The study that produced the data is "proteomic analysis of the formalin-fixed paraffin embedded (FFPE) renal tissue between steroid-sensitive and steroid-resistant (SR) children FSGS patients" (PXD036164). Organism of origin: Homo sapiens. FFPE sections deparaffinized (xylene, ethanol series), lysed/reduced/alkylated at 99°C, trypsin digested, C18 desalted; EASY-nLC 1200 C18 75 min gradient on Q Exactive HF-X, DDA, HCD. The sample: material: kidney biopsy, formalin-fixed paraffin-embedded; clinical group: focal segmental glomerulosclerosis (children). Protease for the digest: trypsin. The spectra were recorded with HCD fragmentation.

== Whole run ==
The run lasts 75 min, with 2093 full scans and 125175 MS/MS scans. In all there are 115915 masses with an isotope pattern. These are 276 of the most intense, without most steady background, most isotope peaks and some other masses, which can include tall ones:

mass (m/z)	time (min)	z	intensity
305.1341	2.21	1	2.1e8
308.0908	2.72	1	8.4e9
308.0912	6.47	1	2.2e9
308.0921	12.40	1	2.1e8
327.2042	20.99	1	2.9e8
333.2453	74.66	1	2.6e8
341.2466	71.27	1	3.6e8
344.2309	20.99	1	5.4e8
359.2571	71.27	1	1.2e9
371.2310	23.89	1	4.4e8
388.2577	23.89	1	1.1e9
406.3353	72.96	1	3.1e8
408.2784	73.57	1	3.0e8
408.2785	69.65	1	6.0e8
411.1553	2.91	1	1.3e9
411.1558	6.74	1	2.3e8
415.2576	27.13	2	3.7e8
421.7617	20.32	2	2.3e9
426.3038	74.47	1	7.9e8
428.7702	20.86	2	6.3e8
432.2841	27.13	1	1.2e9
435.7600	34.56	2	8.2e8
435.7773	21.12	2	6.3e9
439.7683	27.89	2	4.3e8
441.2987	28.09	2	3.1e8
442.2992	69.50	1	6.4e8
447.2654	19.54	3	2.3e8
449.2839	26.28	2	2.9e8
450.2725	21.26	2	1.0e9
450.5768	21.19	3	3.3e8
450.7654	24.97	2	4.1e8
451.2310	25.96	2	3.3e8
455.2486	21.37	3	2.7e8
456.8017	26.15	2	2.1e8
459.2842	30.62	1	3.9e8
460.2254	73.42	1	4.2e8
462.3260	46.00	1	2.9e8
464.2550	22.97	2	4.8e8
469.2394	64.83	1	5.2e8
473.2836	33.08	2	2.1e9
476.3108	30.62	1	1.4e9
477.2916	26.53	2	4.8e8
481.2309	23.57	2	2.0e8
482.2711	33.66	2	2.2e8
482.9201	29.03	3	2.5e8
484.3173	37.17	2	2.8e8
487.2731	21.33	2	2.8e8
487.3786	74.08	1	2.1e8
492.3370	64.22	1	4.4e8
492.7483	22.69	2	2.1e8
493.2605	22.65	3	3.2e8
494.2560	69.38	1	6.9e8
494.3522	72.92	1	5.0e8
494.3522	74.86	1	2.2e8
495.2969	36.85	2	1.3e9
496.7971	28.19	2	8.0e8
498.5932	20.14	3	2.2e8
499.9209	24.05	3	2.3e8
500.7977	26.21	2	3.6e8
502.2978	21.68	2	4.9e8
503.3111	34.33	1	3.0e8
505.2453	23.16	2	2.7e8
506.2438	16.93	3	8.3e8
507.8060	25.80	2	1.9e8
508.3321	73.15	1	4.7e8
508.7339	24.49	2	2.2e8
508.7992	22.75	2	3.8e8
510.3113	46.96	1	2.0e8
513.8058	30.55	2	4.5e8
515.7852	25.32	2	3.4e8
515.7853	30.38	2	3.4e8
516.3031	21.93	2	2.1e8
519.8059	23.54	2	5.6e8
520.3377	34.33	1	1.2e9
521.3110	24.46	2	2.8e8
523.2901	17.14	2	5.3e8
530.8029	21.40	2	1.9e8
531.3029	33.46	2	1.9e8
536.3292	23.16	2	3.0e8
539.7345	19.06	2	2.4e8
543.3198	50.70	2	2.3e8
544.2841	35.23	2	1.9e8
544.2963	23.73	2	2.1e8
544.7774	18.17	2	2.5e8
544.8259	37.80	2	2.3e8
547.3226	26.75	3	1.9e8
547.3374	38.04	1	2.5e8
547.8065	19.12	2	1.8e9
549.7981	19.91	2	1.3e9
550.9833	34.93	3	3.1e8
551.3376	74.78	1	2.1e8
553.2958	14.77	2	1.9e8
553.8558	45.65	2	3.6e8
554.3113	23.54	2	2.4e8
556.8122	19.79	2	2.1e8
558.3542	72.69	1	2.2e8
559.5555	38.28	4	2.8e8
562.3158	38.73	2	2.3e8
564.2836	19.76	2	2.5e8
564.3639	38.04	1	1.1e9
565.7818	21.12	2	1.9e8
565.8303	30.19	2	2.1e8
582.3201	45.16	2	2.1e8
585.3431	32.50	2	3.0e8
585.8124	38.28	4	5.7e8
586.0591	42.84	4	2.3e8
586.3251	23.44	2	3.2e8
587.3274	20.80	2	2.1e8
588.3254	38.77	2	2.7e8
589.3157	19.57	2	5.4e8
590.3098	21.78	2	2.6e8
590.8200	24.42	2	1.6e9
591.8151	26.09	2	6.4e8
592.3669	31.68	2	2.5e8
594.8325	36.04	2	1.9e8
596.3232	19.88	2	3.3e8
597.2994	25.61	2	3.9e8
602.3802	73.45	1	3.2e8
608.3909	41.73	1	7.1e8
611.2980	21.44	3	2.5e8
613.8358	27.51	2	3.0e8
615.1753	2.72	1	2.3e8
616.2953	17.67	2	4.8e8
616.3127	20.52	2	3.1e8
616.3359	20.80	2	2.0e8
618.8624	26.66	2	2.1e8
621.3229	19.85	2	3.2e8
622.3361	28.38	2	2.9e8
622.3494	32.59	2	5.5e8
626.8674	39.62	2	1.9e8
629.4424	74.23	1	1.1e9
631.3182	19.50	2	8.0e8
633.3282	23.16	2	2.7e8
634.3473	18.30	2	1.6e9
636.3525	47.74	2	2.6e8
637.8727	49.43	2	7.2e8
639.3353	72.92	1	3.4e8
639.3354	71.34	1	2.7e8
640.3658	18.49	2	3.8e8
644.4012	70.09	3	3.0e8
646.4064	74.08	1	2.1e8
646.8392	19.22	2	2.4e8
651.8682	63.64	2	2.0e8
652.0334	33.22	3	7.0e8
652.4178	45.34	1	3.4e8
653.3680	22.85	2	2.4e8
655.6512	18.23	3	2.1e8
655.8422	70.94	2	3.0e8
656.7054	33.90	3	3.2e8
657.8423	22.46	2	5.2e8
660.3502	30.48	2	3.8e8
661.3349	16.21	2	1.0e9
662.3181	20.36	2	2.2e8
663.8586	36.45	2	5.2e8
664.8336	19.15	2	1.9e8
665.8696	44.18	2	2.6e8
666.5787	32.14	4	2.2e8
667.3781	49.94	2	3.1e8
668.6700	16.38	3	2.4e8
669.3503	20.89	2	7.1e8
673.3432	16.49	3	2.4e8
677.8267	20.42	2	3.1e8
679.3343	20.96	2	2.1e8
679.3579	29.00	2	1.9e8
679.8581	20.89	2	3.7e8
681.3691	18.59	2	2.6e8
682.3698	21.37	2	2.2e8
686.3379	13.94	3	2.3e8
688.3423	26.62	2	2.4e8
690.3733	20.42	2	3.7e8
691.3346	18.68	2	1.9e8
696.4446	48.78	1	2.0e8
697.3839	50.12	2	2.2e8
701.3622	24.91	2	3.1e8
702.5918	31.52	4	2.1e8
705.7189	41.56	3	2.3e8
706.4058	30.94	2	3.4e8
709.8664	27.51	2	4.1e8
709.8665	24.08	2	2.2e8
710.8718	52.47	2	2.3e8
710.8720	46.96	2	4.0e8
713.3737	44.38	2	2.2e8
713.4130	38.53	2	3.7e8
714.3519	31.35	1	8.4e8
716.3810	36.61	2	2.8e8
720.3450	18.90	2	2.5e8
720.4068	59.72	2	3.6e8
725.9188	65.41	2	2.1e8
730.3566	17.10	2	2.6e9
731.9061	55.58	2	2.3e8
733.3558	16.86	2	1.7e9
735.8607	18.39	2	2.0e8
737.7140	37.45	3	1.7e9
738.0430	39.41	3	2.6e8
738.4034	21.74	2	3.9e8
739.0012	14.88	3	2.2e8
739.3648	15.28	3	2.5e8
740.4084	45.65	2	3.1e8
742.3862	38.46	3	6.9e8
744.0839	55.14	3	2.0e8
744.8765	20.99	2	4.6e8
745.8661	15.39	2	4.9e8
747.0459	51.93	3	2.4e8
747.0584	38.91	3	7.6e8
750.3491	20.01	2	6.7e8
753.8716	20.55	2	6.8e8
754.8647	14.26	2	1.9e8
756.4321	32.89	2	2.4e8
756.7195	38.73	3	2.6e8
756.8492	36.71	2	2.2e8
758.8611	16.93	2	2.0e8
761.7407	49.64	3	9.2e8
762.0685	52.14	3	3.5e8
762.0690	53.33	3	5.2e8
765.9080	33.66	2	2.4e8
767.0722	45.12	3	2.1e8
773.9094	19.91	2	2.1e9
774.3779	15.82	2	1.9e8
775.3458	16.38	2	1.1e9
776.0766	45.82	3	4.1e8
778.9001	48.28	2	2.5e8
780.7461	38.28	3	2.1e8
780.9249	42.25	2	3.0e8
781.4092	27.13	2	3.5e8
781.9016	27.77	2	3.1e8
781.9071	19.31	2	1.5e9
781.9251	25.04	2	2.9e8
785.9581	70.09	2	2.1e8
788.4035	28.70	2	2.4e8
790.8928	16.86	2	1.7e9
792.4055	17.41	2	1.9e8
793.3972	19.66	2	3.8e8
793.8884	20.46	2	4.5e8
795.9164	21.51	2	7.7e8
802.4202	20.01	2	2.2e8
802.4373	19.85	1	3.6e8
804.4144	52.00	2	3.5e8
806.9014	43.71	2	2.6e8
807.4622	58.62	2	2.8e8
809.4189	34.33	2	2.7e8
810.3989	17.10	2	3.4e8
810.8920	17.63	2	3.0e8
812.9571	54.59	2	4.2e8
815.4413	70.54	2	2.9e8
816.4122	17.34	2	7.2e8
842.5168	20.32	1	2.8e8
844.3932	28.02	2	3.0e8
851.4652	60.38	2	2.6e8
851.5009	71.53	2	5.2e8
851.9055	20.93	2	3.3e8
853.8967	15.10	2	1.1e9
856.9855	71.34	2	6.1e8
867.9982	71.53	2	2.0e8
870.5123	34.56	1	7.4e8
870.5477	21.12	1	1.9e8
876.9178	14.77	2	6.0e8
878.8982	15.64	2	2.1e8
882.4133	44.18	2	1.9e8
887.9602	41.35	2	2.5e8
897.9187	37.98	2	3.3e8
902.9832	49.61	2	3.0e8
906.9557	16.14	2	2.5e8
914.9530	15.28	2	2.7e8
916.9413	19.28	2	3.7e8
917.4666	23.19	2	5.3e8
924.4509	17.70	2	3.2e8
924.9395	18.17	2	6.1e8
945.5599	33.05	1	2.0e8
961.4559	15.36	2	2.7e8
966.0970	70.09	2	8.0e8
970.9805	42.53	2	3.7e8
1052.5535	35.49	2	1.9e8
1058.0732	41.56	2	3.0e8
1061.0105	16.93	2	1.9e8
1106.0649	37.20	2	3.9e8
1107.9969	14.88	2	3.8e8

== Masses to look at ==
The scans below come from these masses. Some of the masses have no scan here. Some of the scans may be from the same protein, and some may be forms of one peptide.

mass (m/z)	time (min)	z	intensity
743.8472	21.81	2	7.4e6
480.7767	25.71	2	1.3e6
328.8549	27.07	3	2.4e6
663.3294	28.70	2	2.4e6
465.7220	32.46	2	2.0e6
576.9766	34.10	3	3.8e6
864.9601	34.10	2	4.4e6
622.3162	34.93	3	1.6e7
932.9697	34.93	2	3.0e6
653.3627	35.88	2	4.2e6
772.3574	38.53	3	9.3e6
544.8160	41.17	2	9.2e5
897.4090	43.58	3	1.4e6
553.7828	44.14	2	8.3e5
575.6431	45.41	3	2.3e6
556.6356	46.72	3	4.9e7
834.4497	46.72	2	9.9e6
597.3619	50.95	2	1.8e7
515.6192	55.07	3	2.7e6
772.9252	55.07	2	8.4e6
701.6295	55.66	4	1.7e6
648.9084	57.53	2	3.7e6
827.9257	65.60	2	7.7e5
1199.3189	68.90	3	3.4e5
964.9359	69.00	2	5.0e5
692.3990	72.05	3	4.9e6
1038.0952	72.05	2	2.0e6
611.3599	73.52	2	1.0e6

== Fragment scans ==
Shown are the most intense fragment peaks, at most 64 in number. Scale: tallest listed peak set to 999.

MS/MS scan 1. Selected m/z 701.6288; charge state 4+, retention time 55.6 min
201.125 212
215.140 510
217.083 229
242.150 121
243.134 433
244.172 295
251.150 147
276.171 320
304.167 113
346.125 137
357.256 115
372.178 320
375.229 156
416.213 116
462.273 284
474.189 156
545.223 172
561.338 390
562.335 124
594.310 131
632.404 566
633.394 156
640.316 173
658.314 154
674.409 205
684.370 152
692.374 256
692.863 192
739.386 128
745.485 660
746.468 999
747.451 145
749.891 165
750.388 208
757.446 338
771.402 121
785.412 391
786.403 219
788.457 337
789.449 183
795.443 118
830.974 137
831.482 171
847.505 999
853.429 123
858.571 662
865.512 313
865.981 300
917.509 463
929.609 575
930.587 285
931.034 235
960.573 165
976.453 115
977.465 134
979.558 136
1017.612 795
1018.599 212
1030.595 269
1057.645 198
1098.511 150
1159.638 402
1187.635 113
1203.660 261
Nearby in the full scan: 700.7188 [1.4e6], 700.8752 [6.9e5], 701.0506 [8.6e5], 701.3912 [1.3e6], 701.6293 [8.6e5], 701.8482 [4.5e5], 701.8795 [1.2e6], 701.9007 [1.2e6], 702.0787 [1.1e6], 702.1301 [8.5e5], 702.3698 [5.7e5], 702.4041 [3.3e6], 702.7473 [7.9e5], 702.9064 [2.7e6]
Marked peaks: 357.256 -> y3 +LPK, 757.446 -> y7, 242.150 -> b2 +IQ, 640.316 -> b5 +FHN, 739.386 -> b6 +V, 692.374 -> b11^2+, 749.891 -> b12^2+ +D, 785.412 -> b13^2+ +A, 750.388 -> b12^2+ iso1
Candidate: IQFHNVK(me)PEYLDAYNSLTEAVLPK
Estimated confidence: 0.25
Other contenders: IQFHNVKPE(me)YLDAYNSLTEAVLPK (prob. 0.10)
Source protein: Protein NipSnap homolog 1 (NIPSNAP1, Q9BPW8), if the peptide is right

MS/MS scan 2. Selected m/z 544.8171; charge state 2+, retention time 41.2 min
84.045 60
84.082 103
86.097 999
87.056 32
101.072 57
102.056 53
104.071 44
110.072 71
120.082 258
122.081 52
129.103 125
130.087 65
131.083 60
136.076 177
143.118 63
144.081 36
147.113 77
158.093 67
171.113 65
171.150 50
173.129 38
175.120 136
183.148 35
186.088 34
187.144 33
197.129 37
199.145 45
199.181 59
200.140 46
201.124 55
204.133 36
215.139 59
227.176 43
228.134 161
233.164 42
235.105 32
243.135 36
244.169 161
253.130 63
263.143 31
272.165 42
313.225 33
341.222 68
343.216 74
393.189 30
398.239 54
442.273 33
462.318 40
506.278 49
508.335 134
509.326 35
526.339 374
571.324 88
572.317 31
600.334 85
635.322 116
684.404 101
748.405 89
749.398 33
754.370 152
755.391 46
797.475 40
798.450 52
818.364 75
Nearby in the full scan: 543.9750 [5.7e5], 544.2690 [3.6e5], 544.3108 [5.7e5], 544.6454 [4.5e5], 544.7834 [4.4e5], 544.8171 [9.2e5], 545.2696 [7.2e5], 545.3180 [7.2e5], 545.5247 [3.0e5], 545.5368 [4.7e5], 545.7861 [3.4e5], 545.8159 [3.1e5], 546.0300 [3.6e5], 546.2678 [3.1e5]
Marked peaks: 175.120 -> y1 +R, 393.189 -> y3 +AM(ox), 506.278 -> y4 +L, 635.322 -> y5 +E, 748.405 -> y6 +I, 228.134 -> b3 +GGI, 341.222 -> b4 +L, 158.093 -> y1-17, 571.324 -> y5-64, 684.404 -> y6-64, 87.056 -> a2, 200.140 -> a3, 313.225 -> a4, 84.045 -> Imm-E-18, 86.097 -> Imm-L/I, 102.056 -> Imm-E
Candidate: GGILIELAM(ox)R
Estimated confidence: 0.70
Other contenders: none
Source protein: Golgi phosphoprotein 3-like (GOLPH3L, Q9H4A5), if the peptide is right

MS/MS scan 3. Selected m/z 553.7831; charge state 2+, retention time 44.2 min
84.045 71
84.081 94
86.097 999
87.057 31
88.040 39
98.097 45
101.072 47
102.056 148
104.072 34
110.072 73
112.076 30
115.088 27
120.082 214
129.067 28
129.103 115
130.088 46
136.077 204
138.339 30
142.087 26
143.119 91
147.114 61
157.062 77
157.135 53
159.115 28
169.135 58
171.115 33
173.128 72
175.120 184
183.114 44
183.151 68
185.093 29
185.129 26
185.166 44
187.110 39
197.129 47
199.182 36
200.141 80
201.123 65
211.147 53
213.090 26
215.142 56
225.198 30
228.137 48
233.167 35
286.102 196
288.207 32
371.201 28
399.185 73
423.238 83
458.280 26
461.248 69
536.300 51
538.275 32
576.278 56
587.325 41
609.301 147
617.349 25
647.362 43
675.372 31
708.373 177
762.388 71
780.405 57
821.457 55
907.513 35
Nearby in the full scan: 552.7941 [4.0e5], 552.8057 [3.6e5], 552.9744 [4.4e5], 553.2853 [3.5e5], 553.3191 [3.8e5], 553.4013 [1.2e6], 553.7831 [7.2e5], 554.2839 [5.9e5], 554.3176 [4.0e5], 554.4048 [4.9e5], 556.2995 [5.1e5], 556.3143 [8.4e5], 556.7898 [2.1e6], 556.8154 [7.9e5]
Marked peaks: 175.120 -> y1 +R, 423.238 -> y3 +TF, 609.301 -> y5 +AD, 708.373 -> y6 +V, 821.457 -> y7 +I, 157.062 -> b2 +(fo)-GA, 286.102 -> b3 +E, 399.185 -> b4 +I, 129.067 -> a2, 143.119 -> internal VA-28, 171.115 -> internal VA, 84.045 -> Imm-E-18, 86.097 -> Imm-L/I, 88.040 -> Imm-D, 102.056 -> Imm-E, 120.082 -> Imm-F
Candidate: (fo)-GAEIVADTFR
Estimated confidence: 0.85
Other contenders: none
Source protein: Putative hydrolase DDAH2 (DDAH2, O95865)

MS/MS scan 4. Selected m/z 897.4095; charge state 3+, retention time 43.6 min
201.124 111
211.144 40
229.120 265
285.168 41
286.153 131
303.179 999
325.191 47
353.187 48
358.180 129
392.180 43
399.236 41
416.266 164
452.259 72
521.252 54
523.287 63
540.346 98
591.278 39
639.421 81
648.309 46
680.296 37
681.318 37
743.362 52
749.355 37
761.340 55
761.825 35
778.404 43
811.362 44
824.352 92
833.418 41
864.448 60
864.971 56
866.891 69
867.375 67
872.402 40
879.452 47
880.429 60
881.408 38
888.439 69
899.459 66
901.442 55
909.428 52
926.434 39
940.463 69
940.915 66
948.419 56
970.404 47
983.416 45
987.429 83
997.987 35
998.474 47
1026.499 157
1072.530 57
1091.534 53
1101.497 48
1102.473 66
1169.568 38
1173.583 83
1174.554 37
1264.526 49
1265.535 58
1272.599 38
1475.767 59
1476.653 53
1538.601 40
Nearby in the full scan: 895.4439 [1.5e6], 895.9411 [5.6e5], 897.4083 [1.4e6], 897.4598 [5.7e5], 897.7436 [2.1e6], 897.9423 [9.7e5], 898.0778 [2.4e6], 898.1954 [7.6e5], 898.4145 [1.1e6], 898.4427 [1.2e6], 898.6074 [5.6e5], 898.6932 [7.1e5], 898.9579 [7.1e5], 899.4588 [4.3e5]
Marked peaks: 303.179 -> y2 +QR, 416.266 -> y3 +I, 1101.497 -> y18^2+, 229.120 -> b2 +VE, 392.180 -> b3 +Y, 749.355 -> b6 +PIM(ox), 285.168 -> y2-18, 286.153 -> y2-17, 399.236 -> y3-17, 201.124 -> a2, 358.180 -> internal PIM(ox), 648.309 -> internal PENGHI
Candidate: VEYPIM(ox)YSTDPENGHIFNC(triox)IQR
Estimated confidence: 0.30
Other contenders: none
Source protein: Glutathione S-transferase 3, mitochondrial (MGST3, O14880), if the peptide is right

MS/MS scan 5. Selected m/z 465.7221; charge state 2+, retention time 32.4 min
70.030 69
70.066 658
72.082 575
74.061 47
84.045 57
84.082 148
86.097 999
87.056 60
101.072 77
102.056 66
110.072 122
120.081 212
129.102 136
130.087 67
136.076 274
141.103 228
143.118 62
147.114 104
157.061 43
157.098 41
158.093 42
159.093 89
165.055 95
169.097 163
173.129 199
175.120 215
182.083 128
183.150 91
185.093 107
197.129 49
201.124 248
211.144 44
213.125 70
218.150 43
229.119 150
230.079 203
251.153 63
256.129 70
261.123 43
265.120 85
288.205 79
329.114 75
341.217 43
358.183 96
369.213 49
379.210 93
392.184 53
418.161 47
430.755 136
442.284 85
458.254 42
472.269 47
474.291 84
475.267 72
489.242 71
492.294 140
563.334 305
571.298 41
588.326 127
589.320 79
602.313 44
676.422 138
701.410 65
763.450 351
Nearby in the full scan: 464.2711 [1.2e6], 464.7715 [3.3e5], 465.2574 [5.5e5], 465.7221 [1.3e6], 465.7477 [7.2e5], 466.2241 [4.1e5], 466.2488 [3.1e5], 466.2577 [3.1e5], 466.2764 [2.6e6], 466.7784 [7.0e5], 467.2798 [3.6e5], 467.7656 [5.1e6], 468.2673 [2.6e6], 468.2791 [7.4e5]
Marked peaks: 182.083 -> y1 +Y, 329.114 -> y2 +M(ox), 229.119 -> b2 +VE, 392.184 -> b3 +Y, 489.242 -> b4 +P, 602.313 -> b5 +I, 265.120 -> y2-64, 201.124 -> a2, 358.183 -> internal PIM(ox), 70.066 -> Imm-P, 72.082 -> Imm-V, 84.045 -> Imm-E-18, 86.097 -> Imm-L/I, 102.056 -> Imm-E, 136.076 -> Imm-Y
Candidate: VEYPIM(ox)Y
Estimated confidence: 0.55
Other contenders: none
Source protein: Glutathione S-transferase 3, mitochondrial (MGST3, O14880), if the peptide is right

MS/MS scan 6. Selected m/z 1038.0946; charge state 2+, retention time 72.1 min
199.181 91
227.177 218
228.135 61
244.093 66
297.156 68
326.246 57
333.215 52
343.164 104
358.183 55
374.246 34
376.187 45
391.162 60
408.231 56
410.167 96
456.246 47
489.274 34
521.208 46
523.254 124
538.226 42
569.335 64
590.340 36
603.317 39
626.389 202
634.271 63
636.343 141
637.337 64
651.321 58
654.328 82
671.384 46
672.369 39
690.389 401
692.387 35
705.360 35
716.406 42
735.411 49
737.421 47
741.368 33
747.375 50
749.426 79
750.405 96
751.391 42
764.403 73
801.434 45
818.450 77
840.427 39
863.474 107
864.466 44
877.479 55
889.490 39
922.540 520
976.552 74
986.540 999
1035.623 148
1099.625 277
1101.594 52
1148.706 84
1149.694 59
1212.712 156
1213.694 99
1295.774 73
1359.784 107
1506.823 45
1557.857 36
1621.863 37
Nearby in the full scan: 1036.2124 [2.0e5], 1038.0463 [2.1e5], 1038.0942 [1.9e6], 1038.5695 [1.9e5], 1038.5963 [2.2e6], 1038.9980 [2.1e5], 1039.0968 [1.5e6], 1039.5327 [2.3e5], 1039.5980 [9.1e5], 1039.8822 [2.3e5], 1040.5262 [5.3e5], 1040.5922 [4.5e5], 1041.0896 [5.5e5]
Marked peaks: 333.215 -> y3 +SVK, 690.389 -> y6 +PM(ox)I, 818.450 -> y7 +Q, 889.490 -> y8 +A, 986.540 -> y9 +P, 1099.625 -> y10 +L, 1212.712 -> y11 +L, 1359.784 -> y12 +F, 1621.863 -> y14 +DF, 227.177 -> b2 +LL, 326.246 -> b3 +V, 569.335 -> b5 +QD, 716.406 -> b6 +F, 863.474 -> b7 +F, 976.552 -> b8 +L, 626.389 -> y6-64, 672.369 -> y6-18, 801.434 -> y7-17, 922.540 -> y9-64, 1035.623 -> y10-64, 1148.706 -> y11-64, 1295.774 -> y12-64, 671.384 -> y12-18^2+, 199.181 -> a2, 228.135 -> internal VQ, 244.093 -> internal QD, 297.156 -> internal PAQ, 343.164 -> internal VQD, 358.183 -> internal PM(ox)I, 374.246 -> internal FLL, 391.162 -> internal QDF, 408.231 -> internal FFL, 456.246 -> internal LVQD, 654.328 -> internal PAQPM(ox)I
Candidate: LLVQDFFLLPAQPM(ox)ISVK
Estimated confidence: 0.99
Other contenders: none
Source protein: Kynurenine 3-monooxygenase (KMO, O15229)

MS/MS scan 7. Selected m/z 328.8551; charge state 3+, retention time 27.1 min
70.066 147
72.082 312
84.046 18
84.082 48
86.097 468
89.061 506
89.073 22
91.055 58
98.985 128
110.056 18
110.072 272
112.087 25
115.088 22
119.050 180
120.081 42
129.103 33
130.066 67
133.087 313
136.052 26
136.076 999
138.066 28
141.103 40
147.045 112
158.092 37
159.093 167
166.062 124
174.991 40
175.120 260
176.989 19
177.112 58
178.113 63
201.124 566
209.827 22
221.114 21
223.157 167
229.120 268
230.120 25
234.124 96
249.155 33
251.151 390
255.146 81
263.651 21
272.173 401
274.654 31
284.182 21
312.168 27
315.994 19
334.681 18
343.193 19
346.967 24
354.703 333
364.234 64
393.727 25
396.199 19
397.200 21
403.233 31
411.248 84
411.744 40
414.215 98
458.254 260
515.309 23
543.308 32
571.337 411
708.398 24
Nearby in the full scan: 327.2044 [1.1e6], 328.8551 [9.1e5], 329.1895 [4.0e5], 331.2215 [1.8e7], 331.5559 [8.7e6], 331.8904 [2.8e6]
Marked peaks: 175.120 -> y1 +R, 272.173 -> y2 +P, 458.254 -> y3 +W, 571.337 -> y4 +I, 708.398 -> y5 +H, 354.703 -> y5^2+, 411.248 -> y6^2+ +L, 414.215 -> b3 +YLH, 158.092 -> y1-17, 255.146 -> y2-17, 221.114 -> y3-17^2+, 223.157 -> internal LH-28, 251.151 -> internal LH, 364.234 -> internal LHI, 70.066 -> Imm-P, 86.097 -> Imm-L/I, 110.072 -> Imm-H, 112.087 -> Imm-R-17, 136.076 -> Imm-Y, 159.093 -> Imm-W
Candidate: YLHIWPR
Estimated confidence: 0.99
Other contenders: none
Source protein: Kynurenine 3-monooxygenase (KMO, O15229)

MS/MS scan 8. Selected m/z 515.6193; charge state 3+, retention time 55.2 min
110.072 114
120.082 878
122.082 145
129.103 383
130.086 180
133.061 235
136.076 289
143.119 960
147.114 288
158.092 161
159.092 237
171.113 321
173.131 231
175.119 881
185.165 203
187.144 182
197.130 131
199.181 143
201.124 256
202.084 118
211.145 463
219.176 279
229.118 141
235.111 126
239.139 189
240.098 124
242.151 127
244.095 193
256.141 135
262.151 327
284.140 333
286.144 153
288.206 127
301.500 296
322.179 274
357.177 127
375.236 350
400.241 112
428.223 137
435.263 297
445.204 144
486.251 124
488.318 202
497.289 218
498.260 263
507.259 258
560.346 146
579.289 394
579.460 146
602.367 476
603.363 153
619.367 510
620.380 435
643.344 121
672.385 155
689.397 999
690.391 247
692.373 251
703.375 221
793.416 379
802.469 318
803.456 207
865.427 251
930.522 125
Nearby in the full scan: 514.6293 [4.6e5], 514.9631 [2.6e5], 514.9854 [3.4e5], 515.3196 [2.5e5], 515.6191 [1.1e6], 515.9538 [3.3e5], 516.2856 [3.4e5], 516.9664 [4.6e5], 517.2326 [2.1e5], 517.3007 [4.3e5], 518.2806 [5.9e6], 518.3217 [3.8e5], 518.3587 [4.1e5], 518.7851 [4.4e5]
Marked peaks: 175.119 -> y1 +R, 262.151 -> y2 +S, 375.236 -> y3 +I, 488.318 -> y4 +L, 602.367 -> y5 +N, 689.397 -> y6 +S, 802.469 -> y7 +I, 930.522 -> y8 +Q, 171.113 -> b2 +AV, 286.144 -> b3 +D, 486.251 -> b5 +SL, 158.092 -> y1-17, 143.119 -> a2
Candidate: AVDSLEQISNLISR
Estimated confidence: 0.99
Other contenders: none
Source protein: Kynurenine 3-monooxygenase (KMO, O15229)

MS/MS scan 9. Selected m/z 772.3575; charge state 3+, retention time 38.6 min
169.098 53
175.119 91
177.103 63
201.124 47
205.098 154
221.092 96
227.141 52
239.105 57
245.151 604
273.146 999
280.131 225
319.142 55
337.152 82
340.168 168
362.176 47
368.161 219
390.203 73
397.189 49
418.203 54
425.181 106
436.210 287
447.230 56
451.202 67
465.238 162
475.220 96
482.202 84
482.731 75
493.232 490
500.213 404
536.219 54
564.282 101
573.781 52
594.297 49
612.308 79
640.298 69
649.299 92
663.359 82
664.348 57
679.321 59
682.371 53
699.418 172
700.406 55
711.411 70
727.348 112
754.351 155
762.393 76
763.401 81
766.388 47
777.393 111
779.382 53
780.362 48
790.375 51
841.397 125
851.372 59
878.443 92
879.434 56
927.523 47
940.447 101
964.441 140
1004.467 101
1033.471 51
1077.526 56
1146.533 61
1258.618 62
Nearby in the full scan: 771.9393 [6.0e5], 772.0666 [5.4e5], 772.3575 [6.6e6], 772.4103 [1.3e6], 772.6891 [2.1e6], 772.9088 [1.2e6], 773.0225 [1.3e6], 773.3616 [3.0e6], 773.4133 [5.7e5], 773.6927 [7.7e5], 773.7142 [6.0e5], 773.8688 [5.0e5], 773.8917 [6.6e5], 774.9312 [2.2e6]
Marked peaks: 175.119 -> y1 +R, 451.202 -> y3 +EM(ox), 564.282 -> y4 +I, 727.348 -> y5 +Y, 841.397 -> y6 +N, 1004.467 -> y7 +Y, 649.299 -> b6, 762.393 -> b7 +I, 964.441 -> b9 +SD, 482.731 -> b9^2+, 1077.526 -> b10 +L, 777.393 -> y6-64, 1146.533 -> b11-18, 573.781 -> b11-18^2+
Candidate: IPDDHAISDLSM(ox)YNYIEM(ox)R
Estimated confidence: 0.90
Other contenders: none
Source protein: Kynurenine 3-monooxygenase (KMO, O15229)

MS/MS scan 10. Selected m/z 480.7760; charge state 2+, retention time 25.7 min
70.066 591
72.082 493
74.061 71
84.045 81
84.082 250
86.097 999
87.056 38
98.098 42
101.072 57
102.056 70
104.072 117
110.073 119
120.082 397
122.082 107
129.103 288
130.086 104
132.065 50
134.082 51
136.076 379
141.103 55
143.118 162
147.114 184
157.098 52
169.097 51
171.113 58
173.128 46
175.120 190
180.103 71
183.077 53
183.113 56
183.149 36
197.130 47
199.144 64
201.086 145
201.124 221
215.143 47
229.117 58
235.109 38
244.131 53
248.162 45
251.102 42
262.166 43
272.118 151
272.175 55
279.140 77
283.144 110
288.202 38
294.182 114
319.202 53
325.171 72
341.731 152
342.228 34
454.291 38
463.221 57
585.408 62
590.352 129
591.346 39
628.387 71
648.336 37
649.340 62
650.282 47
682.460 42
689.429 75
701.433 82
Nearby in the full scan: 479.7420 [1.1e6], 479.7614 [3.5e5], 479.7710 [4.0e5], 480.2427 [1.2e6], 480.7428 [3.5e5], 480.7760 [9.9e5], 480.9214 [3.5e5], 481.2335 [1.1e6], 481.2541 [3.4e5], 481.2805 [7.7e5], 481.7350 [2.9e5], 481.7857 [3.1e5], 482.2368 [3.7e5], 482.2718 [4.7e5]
Marked peaks: 147.114 -> y1 +K, 248.162 -> y2 +T, 319.202 -> y3 +A, 590.352 -> y6 +SAI, 689.429 -> y7 +V, 201.086 -> b2 +(fo)-TA, 129.103 -> y1-18, 130.086 -> y1-17, 183.077 -> b2-18, 102.056 -> a1, 244.131 -> a3, 72.082 -> Imm-V, 74.061 -> Imm-T, 84.082 -> Imm-K-17, 86.097 -> Imm-L/I
Candidate: (fo)-TAAVSAIATK
Estimated confidence: 0.70
Other contenders: none
Source protein: Ketimine reductase mu-crystallin (CRYM, Q14894), if the peptide is right

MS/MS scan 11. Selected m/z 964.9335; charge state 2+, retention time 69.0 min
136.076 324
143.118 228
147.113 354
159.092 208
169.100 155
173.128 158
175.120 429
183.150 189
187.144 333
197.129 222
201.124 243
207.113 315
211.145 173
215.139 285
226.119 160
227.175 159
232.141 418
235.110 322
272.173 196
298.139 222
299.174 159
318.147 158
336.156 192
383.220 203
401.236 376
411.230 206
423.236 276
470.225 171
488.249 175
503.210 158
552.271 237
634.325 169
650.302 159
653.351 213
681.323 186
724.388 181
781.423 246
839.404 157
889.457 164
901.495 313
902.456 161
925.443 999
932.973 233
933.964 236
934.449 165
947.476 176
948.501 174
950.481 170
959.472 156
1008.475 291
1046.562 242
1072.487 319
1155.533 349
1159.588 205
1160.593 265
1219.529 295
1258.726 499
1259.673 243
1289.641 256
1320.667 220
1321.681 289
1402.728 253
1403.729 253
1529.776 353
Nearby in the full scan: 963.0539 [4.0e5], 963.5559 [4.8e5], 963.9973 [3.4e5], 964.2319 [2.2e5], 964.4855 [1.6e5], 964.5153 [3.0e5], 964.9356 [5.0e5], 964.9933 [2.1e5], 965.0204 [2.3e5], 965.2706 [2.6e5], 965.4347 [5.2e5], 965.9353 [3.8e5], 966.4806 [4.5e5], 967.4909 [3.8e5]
Marked peaks: 147.113 -> y1 +K, 552.271 -> y4 +EFE, 681.323 -> y5 +E, 925.443 -> y7 +PF, 1072.487 -> y8 +M(ox), 1219.529 -> y9 +F, 235.110 -> b2 +SF, 336.156 -> b3 +T, 1008.475 -> y8-64, 318.147 -> b3-18, 207.113 -> a2
Candidate: SFTC(cam)TLFM(ox)PFEEFEK
Estimated confidence: 0.99
Other contenders: none
Source protein: Kynurenine 3-monooxygenase (KMO, O15229)

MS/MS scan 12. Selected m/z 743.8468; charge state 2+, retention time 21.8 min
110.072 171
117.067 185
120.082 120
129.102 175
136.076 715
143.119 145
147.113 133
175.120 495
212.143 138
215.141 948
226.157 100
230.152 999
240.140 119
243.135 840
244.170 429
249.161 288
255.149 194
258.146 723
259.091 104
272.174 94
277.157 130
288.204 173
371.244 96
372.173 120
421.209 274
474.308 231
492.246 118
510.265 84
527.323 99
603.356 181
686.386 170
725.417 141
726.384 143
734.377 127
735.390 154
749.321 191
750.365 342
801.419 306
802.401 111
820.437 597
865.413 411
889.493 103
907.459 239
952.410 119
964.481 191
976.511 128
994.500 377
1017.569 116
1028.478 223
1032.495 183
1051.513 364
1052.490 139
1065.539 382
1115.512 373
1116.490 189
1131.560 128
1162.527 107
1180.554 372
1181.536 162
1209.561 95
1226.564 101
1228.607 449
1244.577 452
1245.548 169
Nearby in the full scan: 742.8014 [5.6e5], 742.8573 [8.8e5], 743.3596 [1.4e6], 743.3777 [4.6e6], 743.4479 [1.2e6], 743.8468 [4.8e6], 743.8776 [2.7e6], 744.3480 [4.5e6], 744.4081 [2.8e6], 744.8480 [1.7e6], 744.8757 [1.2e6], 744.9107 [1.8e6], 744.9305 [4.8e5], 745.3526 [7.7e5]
Marked peaks: 175.120 -> y1 +R, 288.204 -> y2 +L, 474.308 -> y4 +SV, 603.356 -> y5 +E, 865.413 -> y7 +DM(ox), 1028.478 -> y8 +Y, 1115.512 -> y9 +S, 243.135 -> b2 +LE, 686.386 -> y6-64, 801.419 -> y7-64, 964.481 -> y8-64, 1051.513 -> y9-64, 1180.554 -> y10-64, 215.141 -> a2, 136.076 -> Imm-Y
Candidate: LEESYDM(ox)ESVLR
Estimated confidence: 0.99
Other contenders: none
Source protein: Serpin B6 (SERPINB6, P35237)

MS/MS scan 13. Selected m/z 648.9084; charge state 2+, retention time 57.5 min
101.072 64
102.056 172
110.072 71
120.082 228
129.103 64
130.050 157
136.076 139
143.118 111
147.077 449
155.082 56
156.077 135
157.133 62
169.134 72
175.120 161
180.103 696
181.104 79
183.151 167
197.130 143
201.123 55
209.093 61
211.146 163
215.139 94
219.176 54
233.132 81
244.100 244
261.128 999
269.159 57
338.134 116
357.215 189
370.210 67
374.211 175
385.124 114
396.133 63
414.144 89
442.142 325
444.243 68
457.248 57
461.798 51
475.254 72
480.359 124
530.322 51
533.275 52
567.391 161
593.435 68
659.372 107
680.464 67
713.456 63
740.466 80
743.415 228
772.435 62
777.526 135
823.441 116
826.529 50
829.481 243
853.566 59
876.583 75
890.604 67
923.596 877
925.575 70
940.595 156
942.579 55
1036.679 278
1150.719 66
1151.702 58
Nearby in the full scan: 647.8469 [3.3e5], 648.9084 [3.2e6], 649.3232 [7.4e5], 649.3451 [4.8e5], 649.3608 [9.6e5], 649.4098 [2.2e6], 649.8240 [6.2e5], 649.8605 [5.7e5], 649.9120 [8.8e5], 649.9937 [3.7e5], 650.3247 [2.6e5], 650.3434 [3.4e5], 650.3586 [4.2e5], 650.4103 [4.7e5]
Marked peaks: 147.077 -> y1 +Q, 357.215 -> y3 +PL, 444.243 -> y4 +S, 713.456 -> y6 +K(me2)I, 826.529 -> y7 +L, 923.596 -> y8 +P, 1036.679 -> y9 +I, 261.128 -> b2 +IM(ox), 374.211 -> b3 +I, 740.466 -> b6 +PLK(me2), 853.566 -> b7 +I, 940.595 -> b8 +S, 1150.719 -> b10 +PL, 130.050 -> y1-17, 197.130 -> b2-64, 461.798 -> b8-18^2+, 233.132 -> a2, 480.359 -> internal IPLK(me2), 567.391 -> internal PLK(me2)IS, 101.072 -> Imm-Q
Candidate: IM(ox)IPLK(me2)ISPLQ
Estimated confidence: 0.90
Other contenders: none
Source protein: Protein NipSnap homolog 1 (NIPSNAP1, Q9BPW8)

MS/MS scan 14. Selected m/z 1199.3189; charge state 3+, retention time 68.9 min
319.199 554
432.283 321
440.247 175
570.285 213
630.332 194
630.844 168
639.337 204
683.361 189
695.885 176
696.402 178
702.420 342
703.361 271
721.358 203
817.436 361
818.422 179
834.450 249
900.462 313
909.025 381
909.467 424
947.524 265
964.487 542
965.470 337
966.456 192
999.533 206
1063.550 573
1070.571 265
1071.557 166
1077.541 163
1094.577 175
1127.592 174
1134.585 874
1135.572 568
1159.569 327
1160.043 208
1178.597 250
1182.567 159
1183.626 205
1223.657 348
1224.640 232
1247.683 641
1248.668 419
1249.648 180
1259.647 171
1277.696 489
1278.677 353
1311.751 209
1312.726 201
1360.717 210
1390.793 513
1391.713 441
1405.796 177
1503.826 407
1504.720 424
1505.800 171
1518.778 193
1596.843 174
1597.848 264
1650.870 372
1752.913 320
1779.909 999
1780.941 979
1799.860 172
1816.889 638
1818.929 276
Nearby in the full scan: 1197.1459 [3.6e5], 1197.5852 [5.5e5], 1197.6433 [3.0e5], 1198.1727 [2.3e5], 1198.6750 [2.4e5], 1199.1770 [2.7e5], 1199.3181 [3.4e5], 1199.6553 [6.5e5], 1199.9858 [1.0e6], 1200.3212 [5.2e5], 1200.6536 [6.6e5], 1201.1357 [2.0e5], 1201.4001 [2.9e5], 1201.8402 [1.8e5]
Marked peaks: 319.199 -> y3 +TAK, 432.283 -> y4 +I, 702.420 -> y7 +GNV, 817.436 -> y8 +D, 964.487 -> y9 +M(ox), 1063.550 -> y10 +V, 1134.585 -> y11 +A, 1247.683 -> y12 +L, 1178.597 -> b12, 1277.696 -> b13 +V, 639.337 -> b13^2+, 1390.793 -> b14 +L, 695.885 -> b14^2+, 1503.826 -> b15 +L, 900.462 -> y18-17^2+, 1094.577 -> y21-18^2+, 440.247 -> b5-18, 630.332 -> b13-18^2+, 630.844 -> b13-17^2+
Candidate: GITSVVPSHQATVLLFEPSNGTLLAVM(ox)DGNVITAK
Estimated confidence: 0.90
Other contenders: none
Source protein: Ketimine reductase mu-crystallin (CRYM, Q14894)

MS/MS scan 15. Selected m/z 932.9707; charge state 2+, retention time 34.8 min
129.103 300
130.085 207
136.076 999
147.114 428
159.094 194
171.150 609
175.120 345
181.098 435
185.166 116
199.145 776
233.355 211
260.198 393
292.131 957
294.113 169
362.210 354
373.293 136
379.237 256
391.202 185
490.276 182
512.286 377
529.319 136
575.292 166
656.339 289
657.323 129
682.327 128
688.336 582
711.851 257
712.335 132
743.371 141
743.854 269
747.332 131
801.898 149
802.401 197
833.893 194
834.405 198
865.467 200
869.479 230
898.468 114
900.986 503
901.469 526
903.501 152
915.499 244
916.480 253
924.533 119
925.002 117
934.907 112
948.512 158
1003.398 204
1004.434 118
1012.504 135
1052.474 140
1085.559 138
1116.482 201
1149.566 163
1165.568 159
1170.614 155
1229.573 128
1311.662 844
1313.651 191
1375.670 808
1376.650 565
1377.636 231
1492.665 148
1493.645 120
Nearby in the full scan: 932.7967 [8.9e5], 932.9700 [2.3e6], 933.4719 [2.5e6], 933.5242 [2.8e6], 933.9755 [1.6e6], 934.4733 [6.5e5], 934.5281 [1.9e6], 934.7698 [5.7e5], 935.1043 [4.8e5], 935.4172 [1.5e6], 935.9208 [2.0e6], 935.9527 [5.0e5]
Marked peaks: 147.114 -> y1 +K, 260.198 -> y2 +L, 865.467 -> y7, 1012.504 -> y8 +M(ox), 1149.566 -> y9 +H, 575.292 -> y9^2+, 1375.670 -> y11 +PE, 688.336 -> y11^2+, 833.893 -> y13^2+ +YQ, 199.145 -> b2 +VV, 362.210 -> b3 +Y, 490.276 -> b4 +Q, 1492.665 -> b12, 129.103 -> y1-18, 130.085 -> y1-17, 948.512 -> y8-64, 1311.662 -> y11-64, 656.339 -> y11-64^2+, 743.371 -> y12-18^2+, 743.854 -> y12-17^2+, 801.898 -> y13-64^2+, 171.150 -> a2, 391.202 -> internal VYQ, 136.076 -> Imm-Y, 802.401 -> y13-64^2+ iso1
Candidate: VVYQPEHM(ox)SFEELLK
Estimated confidence: 0.99
Other contenders: none
Source protein: Mitochondrial peptide methionine sulfoxide reductase (MSRA, Q9UJ68)

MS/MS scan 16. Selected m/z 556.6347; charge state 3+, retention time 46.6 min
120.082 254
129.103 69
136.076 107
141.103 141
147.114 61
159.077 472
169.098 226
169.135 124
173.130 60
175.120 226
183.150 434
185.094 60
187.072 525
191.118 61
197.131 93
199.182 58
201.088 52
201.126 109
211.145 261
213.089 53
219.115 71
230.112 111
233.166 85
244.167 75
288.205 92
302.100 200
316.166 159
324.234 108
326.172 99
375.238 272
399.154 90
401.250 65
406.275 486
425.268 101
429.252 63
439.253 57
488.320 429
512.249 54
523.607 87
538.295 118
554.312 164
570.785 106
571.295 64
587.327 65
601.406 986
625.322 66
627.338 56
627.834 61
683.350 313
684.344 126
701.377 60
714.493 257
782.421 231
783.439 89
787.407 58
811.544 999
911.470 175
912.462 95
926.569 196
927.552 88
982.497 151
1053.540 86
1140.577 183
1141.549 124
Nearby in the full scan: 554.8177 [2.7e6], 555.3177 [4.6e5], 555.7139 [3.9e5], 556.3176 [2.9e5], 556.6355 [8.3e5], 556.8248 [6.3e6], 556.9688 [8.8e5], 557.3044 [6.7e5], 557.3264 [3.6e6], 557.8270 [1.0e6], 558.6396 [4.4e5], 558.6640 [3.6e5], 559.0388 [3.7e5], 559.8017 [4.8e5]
Marked peaks: 175.120 -> y1 +R, 288.205 -> y2 +L, 425.268 -> y3 +H, 554.312 -> y4 +E, 683.350 -> y5 +E, 782.421 -> y6 +V, 911.470 -> y7 +E, 982.497 -> y8 +A, 1053.540 -> y9 +A, 1140.577 -> y10 +S, 570.785 -> y10^2+, 627.338 -> y11^2+ +L, 197.131 -> b2 +VP, 169.135 -> a2, 316.166 -> internal PAF, 429.252 -> internal PAFL, 587.327 -> internal PAFLSA, 120.082 -> Imm-F, 627.834 -> y11^2+ iso1
Candidate: VPAFLSAAEVEEHLR
Estimated confidence: 0.99
Other contenders: none
Source protein: Ketimine reductase mu-crystallin (CRYM, Q14894)
Probable co-eluting peptide: DADPILISLR (2+), giving 187.072 -> b2, 302.100 -> b3, 375.238 -> y3, 399.154 -> b4, 488.320 -> y4, 601.406 -> y5, 625.322 -> b6, 714.493 -> y6, 811.544 -> y7, 926.569 -> y8

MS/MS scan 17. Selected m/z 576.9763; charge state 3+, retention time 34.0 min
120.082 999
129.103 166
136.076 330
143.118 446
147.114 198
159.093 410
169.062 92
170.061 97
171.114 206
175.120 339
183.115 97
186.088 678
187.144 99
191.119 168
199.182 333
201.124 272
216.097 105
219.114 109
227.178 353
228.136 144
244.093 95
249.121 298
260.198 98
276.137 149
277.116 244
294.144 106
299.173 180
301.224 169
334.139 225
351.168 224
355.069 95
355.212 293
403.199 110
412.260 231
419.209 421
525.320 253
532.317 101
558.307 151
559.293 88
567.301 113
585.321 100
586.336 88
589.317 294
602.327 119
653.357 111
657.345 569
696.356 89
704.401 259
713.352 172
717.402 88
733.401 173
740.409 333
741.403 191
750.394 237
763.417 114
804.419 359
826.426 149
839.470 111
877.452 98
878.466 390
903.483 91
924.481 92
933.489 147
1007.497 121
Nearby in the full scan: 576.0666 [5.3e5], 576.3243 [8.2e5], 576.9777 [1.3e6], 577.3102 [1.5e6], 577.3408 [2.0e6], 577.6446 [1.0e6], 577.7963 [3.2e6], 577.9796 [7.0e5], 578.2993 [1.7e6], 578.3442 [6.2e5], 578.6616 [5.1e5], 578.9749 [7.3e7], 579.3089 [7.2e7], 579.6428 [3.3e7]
Marked peaks: 175.120 -> y1 +R, 419.209 -> y3 +PM(ox), 589.317 -> y5 +GI, 804.419 -> y7 +SQ, 903.483 -> y8 +V, 171.114 -> b2 +AV, 228.136 -> b3 +G, 713.352 -> b7, 826.426 -> b8 +I, 355.212 -> y3-64, 525.320 -> y5-64, 740.409 -> y7-64, 143.118 -> a2
Candidate: AVGLEDQIVSQGIPM(ox)R
Estimated confidence: 0.99
Other contenders: none
Source protein: Kynurenine 3-monooxygenase (KMO, O15229)

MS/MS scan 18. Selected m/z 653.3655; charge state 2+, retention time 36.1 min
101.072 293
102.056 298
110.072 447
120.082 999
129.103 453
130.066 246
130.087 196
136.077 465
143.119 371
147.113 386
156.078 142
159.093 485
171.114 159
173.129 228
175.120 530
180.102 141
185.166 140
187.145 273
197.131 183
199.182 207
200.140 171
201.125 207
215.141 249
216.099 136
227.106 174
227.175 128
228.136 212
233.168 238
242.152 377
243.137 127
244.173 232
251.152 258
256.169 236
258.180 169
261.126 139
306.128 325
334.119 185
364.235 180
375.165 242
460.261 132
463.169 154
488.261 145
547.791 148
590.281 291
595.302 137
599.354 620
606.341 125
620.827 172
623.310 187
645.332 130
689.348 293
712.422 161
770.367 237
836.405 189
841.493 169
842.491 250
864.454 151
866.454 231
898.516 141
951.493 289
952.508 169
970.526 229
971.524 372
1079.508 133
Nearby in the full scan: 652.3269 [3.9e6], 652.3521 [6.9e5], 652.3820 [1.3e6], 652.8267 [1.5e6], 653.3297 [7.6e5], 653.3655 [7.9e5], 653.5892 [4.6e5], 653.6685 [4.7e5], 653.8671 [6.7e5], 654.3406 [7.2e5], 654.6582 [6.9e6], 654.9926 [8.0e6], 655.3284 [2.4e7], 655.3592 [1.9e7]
Marked peaks: 147.113 -> y1 +K, 864.454 -> y7, 951.493 -> y8 +S, 242.152 -> b3 +GAL, 129.103 -> y1-18, 130.087 -> y1-17, 101.072 -> a2, 120.082 -> Imm-F
Candidate: GALLSSIQNFQK
Estimated confidence: 0.40
Other contenders: none
Source protein: PX domain-containing protein kinase-like protein (PXK, Q7Z7A4), if the peptide is right

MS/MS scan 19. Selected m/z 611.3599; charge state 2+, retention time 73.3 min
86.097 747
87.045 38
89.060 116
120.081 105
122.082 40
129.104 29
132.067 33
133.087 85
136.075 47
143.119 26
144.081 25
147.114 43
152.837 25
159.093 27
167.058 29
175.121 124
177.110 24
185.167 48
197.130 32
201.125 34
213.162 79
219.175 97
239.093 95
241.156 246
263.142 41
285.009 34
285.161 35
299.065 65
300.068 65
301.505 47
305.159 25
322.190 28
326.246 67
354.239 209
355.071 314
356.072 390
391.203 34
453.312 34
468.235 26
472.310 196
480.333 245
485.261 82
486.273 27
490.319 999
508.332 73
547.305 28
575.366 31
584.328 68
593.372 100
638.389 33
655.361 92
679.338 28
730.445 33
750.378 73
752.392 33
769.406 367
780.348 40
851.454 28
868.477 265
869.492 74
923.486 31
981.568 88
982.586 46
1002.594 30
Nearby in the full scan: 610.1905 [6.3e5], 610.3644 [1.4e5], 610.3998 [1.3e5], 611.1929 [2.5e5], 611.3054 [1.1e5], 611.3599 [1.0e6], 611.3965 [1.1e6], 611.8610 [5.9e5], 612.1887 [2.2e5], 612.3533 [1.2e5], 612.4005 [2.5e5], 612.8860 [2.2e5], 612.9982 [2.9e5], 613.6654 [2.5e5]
Marked peaks: 175.121 -> y1 +R, 322.190 -> y2 +F, 485.261 -> y3 +Y, 584.328 -> y4 +V, 655.361 -> y5 +A, 769.406 -> y6 +N, 868.477 -> y7 +V, 981.568 -> y8 +L, 241.156 -> b2 +(fo)-LV, 354.239 -> b3 +L, 453.312 -> b4 +V, 638.389 -> b6 +NA, 305.159 -> y2-17, 468.235 -> y3-17, 752.392 -> y6-17, 851.454 -> y7-17, 213.162 -> a2, 326.246 -> a3, 285.161 -> internal VNA, 86.097 -> Imm-L/I, 120.081 -> Imm-F, 136.075 -> Imm-Y
Candidate: (fo)-LVLVNAVYFR
Estimated confidence: 0.90
Other contenders: none
Source protein: Serpin B6 (SERPINB6, P35237)

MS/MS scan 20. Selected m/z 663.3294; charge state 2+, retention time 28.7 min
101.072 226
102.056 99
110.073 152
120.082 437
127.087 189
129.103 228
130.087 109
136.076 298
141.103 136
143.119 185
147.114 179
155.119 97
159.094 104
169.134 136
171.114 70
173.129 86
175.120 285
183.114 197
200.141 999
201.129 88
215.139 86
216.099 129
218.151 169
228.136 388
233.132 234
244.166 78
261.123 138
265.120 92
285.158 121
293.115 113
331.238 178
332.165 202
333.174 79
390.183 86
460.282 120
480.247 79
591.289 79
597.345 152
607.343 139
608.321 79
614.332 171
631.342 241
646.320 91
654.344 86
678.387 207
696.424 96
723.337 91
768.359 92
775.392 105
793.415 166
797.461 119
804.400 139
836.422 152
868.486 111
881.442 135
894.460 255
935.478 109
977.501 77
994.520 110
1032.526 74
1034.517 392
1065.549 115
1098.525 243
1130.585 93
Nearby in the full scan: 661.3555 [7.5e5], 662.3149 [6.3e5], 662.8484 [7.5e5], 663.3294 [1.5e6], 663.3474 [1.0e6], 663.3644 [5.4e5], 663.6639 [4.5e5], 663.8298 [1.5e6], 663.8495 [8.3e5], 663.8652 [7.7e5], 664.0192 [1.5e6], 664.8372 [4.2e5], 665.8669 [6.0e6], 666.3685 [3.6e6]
Marked peaks: none made
Candidate: no peptide assigned

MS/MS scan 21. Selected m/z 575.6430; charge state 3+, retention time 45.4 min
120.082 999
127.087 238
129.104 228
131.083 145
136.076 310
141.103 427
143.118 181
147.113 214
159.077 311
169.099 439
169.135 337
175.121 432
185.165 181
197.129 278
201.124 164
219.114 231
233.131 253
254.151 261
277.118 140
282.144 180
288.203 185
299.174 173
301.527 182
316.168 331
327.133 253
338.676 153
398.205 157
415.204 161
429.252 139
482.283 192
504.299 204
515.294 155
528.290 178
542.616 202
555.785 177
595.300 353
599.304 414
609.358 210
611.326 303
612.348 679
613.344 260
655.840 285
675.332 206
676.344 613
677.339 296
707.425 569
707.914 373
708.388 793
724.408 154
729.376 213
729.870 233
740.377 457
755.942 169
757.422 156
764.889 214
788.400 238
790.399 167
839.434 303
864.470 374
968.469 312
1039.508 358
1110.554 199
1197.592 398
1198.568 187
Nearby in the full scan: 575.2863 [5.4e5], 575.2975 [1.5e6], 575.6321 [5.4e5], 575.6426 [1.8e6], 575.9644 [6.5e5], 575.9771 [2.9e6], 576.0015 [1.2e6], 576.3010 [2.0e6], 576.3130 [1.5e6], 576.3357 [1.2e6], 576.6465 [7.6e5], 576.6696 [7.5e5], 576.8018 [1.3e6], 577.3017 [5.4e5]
Relative to scan 16, the neutral mass is about 57.02 Da heavier. Recurring here: that scan's b2, y1 and y2. Shifted by that mass: that scan's y3 to 482.283, y4 to 611.326, y5 to 740.377, y6 to 839.434, y8 to 1039.508.
Marked peaks: 175.121 -> y1 +R, 288.203 -> y2 +L, 482.283 -> y3 +H(cam), 611.326 -> y4 +E, 740.377 -> y5 +E, 839.434 -> y6 +V, 968.469 -> y7 +E, 1039.508 -> y8 +A, 1110.554 -> y9 +A, 555.785 -> y9^2+, 1197.592 -> y10 +S, 599.304 -> y10^2+, 655.840 -> y11^2+ +L, 729.376 -> y12^2+ +F, 764.889 -> y13^2+ +A, 542.616 -> y14^3+ +P, 197.129 -> b2 +VP, 757.422 -> b8, 233.131 -> y3-17^2+, 169.135 -> a2, 316.168 -> internal PAF, 429.252 -> internal PAFL, 120.082 -> Imm-F
Candidate: VPAFLSAAEVEEH(cam)LR
Estimated confidence: 0.90
Other contenders: none
Source protein: Ketimine reductase mu-crystallin (CRYM, Q14894)

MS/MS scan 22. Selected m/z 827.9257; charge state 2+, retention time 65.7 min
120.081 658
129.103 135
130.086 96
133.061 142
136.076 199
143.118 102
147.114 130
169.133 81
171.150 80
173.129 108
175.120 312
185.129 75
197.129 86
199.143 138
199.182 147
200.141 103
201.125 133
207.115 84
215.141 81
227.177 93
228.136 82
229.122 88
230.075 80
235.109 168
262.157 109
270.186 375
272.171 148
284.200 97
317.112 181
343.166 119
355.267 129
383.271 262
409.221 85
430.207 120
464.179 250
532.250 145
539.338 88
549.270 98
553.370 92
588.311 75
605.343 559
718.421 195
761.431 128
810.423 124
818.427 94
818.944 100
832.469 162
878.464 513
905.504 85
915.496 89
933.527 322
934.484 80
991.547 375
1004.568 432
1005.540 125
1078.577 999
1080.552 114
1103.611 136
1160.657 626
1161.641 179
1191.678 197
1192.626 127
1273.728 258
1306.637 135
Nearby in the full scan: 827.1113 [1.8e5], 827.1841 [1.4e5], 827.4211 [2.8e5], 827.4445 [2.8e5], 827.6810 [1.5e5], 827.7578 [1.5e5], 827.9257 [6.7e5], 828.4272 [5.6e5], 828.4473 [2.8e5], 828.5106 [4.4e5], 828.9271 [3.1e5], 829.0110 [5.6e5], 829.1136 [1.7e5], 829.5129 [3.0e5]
Marked peaks: 175.120 -> y1 +R, 262.157 -> y2 +S, 409.221 -> y3 +F, 605.343 -> y5 +PV, 718.421 -> y6 +L, 878.464 -> y7 +C(cam), 991.547 -> y8 +L, 1078.577 -> y9 +S, 1191.678 -> y10 +L, 235.109 -> b2 +FS, 464.179 -> b4 +ND, 588.311 -> y5-17, 207.115 -> a2, 317.112 -> internal SND, 343.166 -> internal NDL, 120.081 -> Imm-F
Candidate: FSNDLSLC(cam)LPVFSR
Estimated confidence: 0.99
Other contenders: none
Source protein: Kynurenine 3-monooxygenase (KMO, O15229)

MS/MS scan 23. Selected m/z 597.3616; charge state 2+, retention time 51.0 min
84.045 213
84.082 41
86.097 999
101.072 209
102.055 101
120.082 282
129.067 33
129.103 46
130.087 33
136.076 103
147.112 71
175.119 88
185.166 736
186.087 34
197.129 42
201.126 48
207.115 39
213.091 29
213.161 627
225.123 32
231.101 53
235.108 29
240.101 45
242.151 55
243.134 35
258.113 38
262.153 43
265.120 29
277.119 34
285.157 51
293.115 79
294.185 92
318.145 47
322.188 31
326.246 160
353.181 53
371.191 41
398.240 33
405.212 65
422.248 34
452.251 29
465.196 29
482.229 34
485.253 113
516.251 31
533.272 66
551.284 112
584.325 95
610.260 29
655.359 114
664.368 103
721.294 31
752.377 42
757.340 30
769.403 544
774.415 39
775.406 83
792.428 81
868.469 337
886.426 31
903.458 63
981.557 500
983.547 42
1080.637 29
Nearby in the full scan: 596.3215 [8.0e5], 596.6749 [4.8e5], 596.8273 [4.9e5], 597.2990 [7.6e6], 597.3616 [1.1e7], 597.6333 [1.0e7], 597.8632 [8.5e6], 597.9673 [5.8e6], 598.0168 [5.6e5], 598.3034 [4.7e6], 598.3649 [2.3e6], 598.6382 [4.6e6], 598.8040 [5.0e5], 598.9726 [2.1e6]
Compared with scan 19, the neutral mass is about 28.00 Da lighter. Shared peaks include scan 19's y1, y2, y3, y4, y5, y6, y7 and y8. Moved by the same mass: scan 19's b2 to 213.161, b3 to 326.246.
Marked peaks: 175.119 -> y1 +R, 322.188 -> y2 +F, 485.253 -> y3 +Y, 584.325 -> y4 +V, 655.359 -> y5 +A, 769.403 -> y6 +N, 868.469 -> y7 +V, 981.557 -> y8 +L, 1080.637 -> y9 +V, 213.161 -> b2 +LV, 326.246 -> b3 +L, 752.377 -> y6-17, 185.166 -> a2, 186.087 -> internal NA, 285.157 -> internal VNA, 398.240 -> internal LVNA, 86.097 -> Imm-L/I, 120.082 -> Imm-F, 136.076 -> Imm-Y
Candidate: LVLVNAVYFR
Estimated confidence: 0.99
Other contenders: none
Source protein: Serpin B6 (SERPINB6, P35237)

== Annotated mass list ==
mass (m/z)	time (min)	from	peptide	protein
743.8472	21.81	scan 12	LEESYDM(ox)ESVLR	SERPINB6
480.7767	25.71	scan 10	(fo)-TAAVSAIATK (uncertain)	CRYM, if the peptide is right
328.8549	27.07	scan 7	YLHIWPR	KMO
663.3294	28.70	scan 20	not assigned	-
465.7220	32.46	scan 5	VEYPIM(ox)Y (uncertain)	MGST3, if the peptide is right
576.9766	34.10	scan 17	AVGLEDQIVSQGIPM(ox)R	KMO
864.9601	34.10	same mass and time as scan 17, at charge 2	AVGLEDQIVSQGIPM(ox)R	KMO
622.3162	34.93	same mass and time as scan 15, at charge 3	VVYQPEHM(ox)SFEELLK	MSRA
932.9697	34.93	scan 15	VVYQPEHM(ox)SFEELLK	MSRA
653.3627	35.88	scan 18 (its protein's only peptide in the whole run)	GALLSSIQNFQK (only a guess)	PXK, if the peptide is right (rests on one peptide)
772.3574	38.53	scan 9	IPDDHAISDLSM(ox)YNYIEM(ox)R	KMO
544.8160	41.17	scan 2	GGILIELAM(ox)R (uncertain)	GOLPH3L, if the peptide is right
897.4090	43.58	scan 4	VEYPIM(ox)YSTDPENGHIFNC(triox)IQR (only a guess)	MGST3, if the peptide is right
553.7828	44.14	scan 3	(fo)-GAEIVADTFR	DDAH2
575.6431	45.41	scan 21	VPAFLSAAEVEEH(cam)LR	CRYM
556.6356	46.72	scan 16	VPAFLSAAEVEEHLR	CRYM
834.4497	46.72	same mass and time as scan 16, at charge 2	VPAFLSAAEVEEHLR	CRYM
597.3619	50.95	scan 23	LVLVNAVYFR	SERPINB6
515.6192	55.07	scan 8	AVDSLEQISNLISR	KMO
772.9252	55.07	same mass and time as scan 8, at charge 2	AVDSLEQISNLISR	KMO
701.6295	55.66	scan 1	IQFHNVK(me)PEYLDAYNSLTEAVLPK (only a guess)	NIPSNAP1, if the peptide is right
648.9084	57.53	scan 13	IM(ox)IPLK(me2)ISPLQ	NIPSNAP1
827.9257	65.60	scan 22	FSNDLSLC(cam)LPVFSR	KMO
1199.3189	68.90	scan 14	GITSVVPSHQATVLLFEPSNGTLLAVM(ox)DGNVITAK	CRYM
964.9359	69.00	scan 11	SFTC(cam)TLFM(ox)PFEEFEK	KMO
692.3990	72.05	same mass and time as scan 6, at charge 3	LLVQDFFLLPAQPM(ox)ISVK	KMO
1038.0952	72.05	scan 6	LLVQDFFLLPAQPM(ox)ISVK	KMO
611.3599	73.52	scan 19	(fo)-LVLVNAVYFR	SERPINB6

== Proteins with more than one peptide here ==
- Scans 6, 7, 8, 9, 11, 17 and 22: 7 peptides of Kynurenine 3-monooxygenase (KMO, O15229). These scans cover residues 68-83, 212-218, 232-246, 272-289, 334-347, 350-368 and 473-486 of its 486 residues.
- Scans 12, 19 and 23: 2 peptides of Serpin B6 (SERPINB6, P35237). These scans cover residues 161-170 and 276-287 of its 376 residues.
- Scans 14, 16 and 21: 2 peptides of Ketimine reductase mu-crystallin (CRYM, Q14894). These scans cover residues 4-18 and 84-118 of its 314 residues. Scan 10 may belong here too.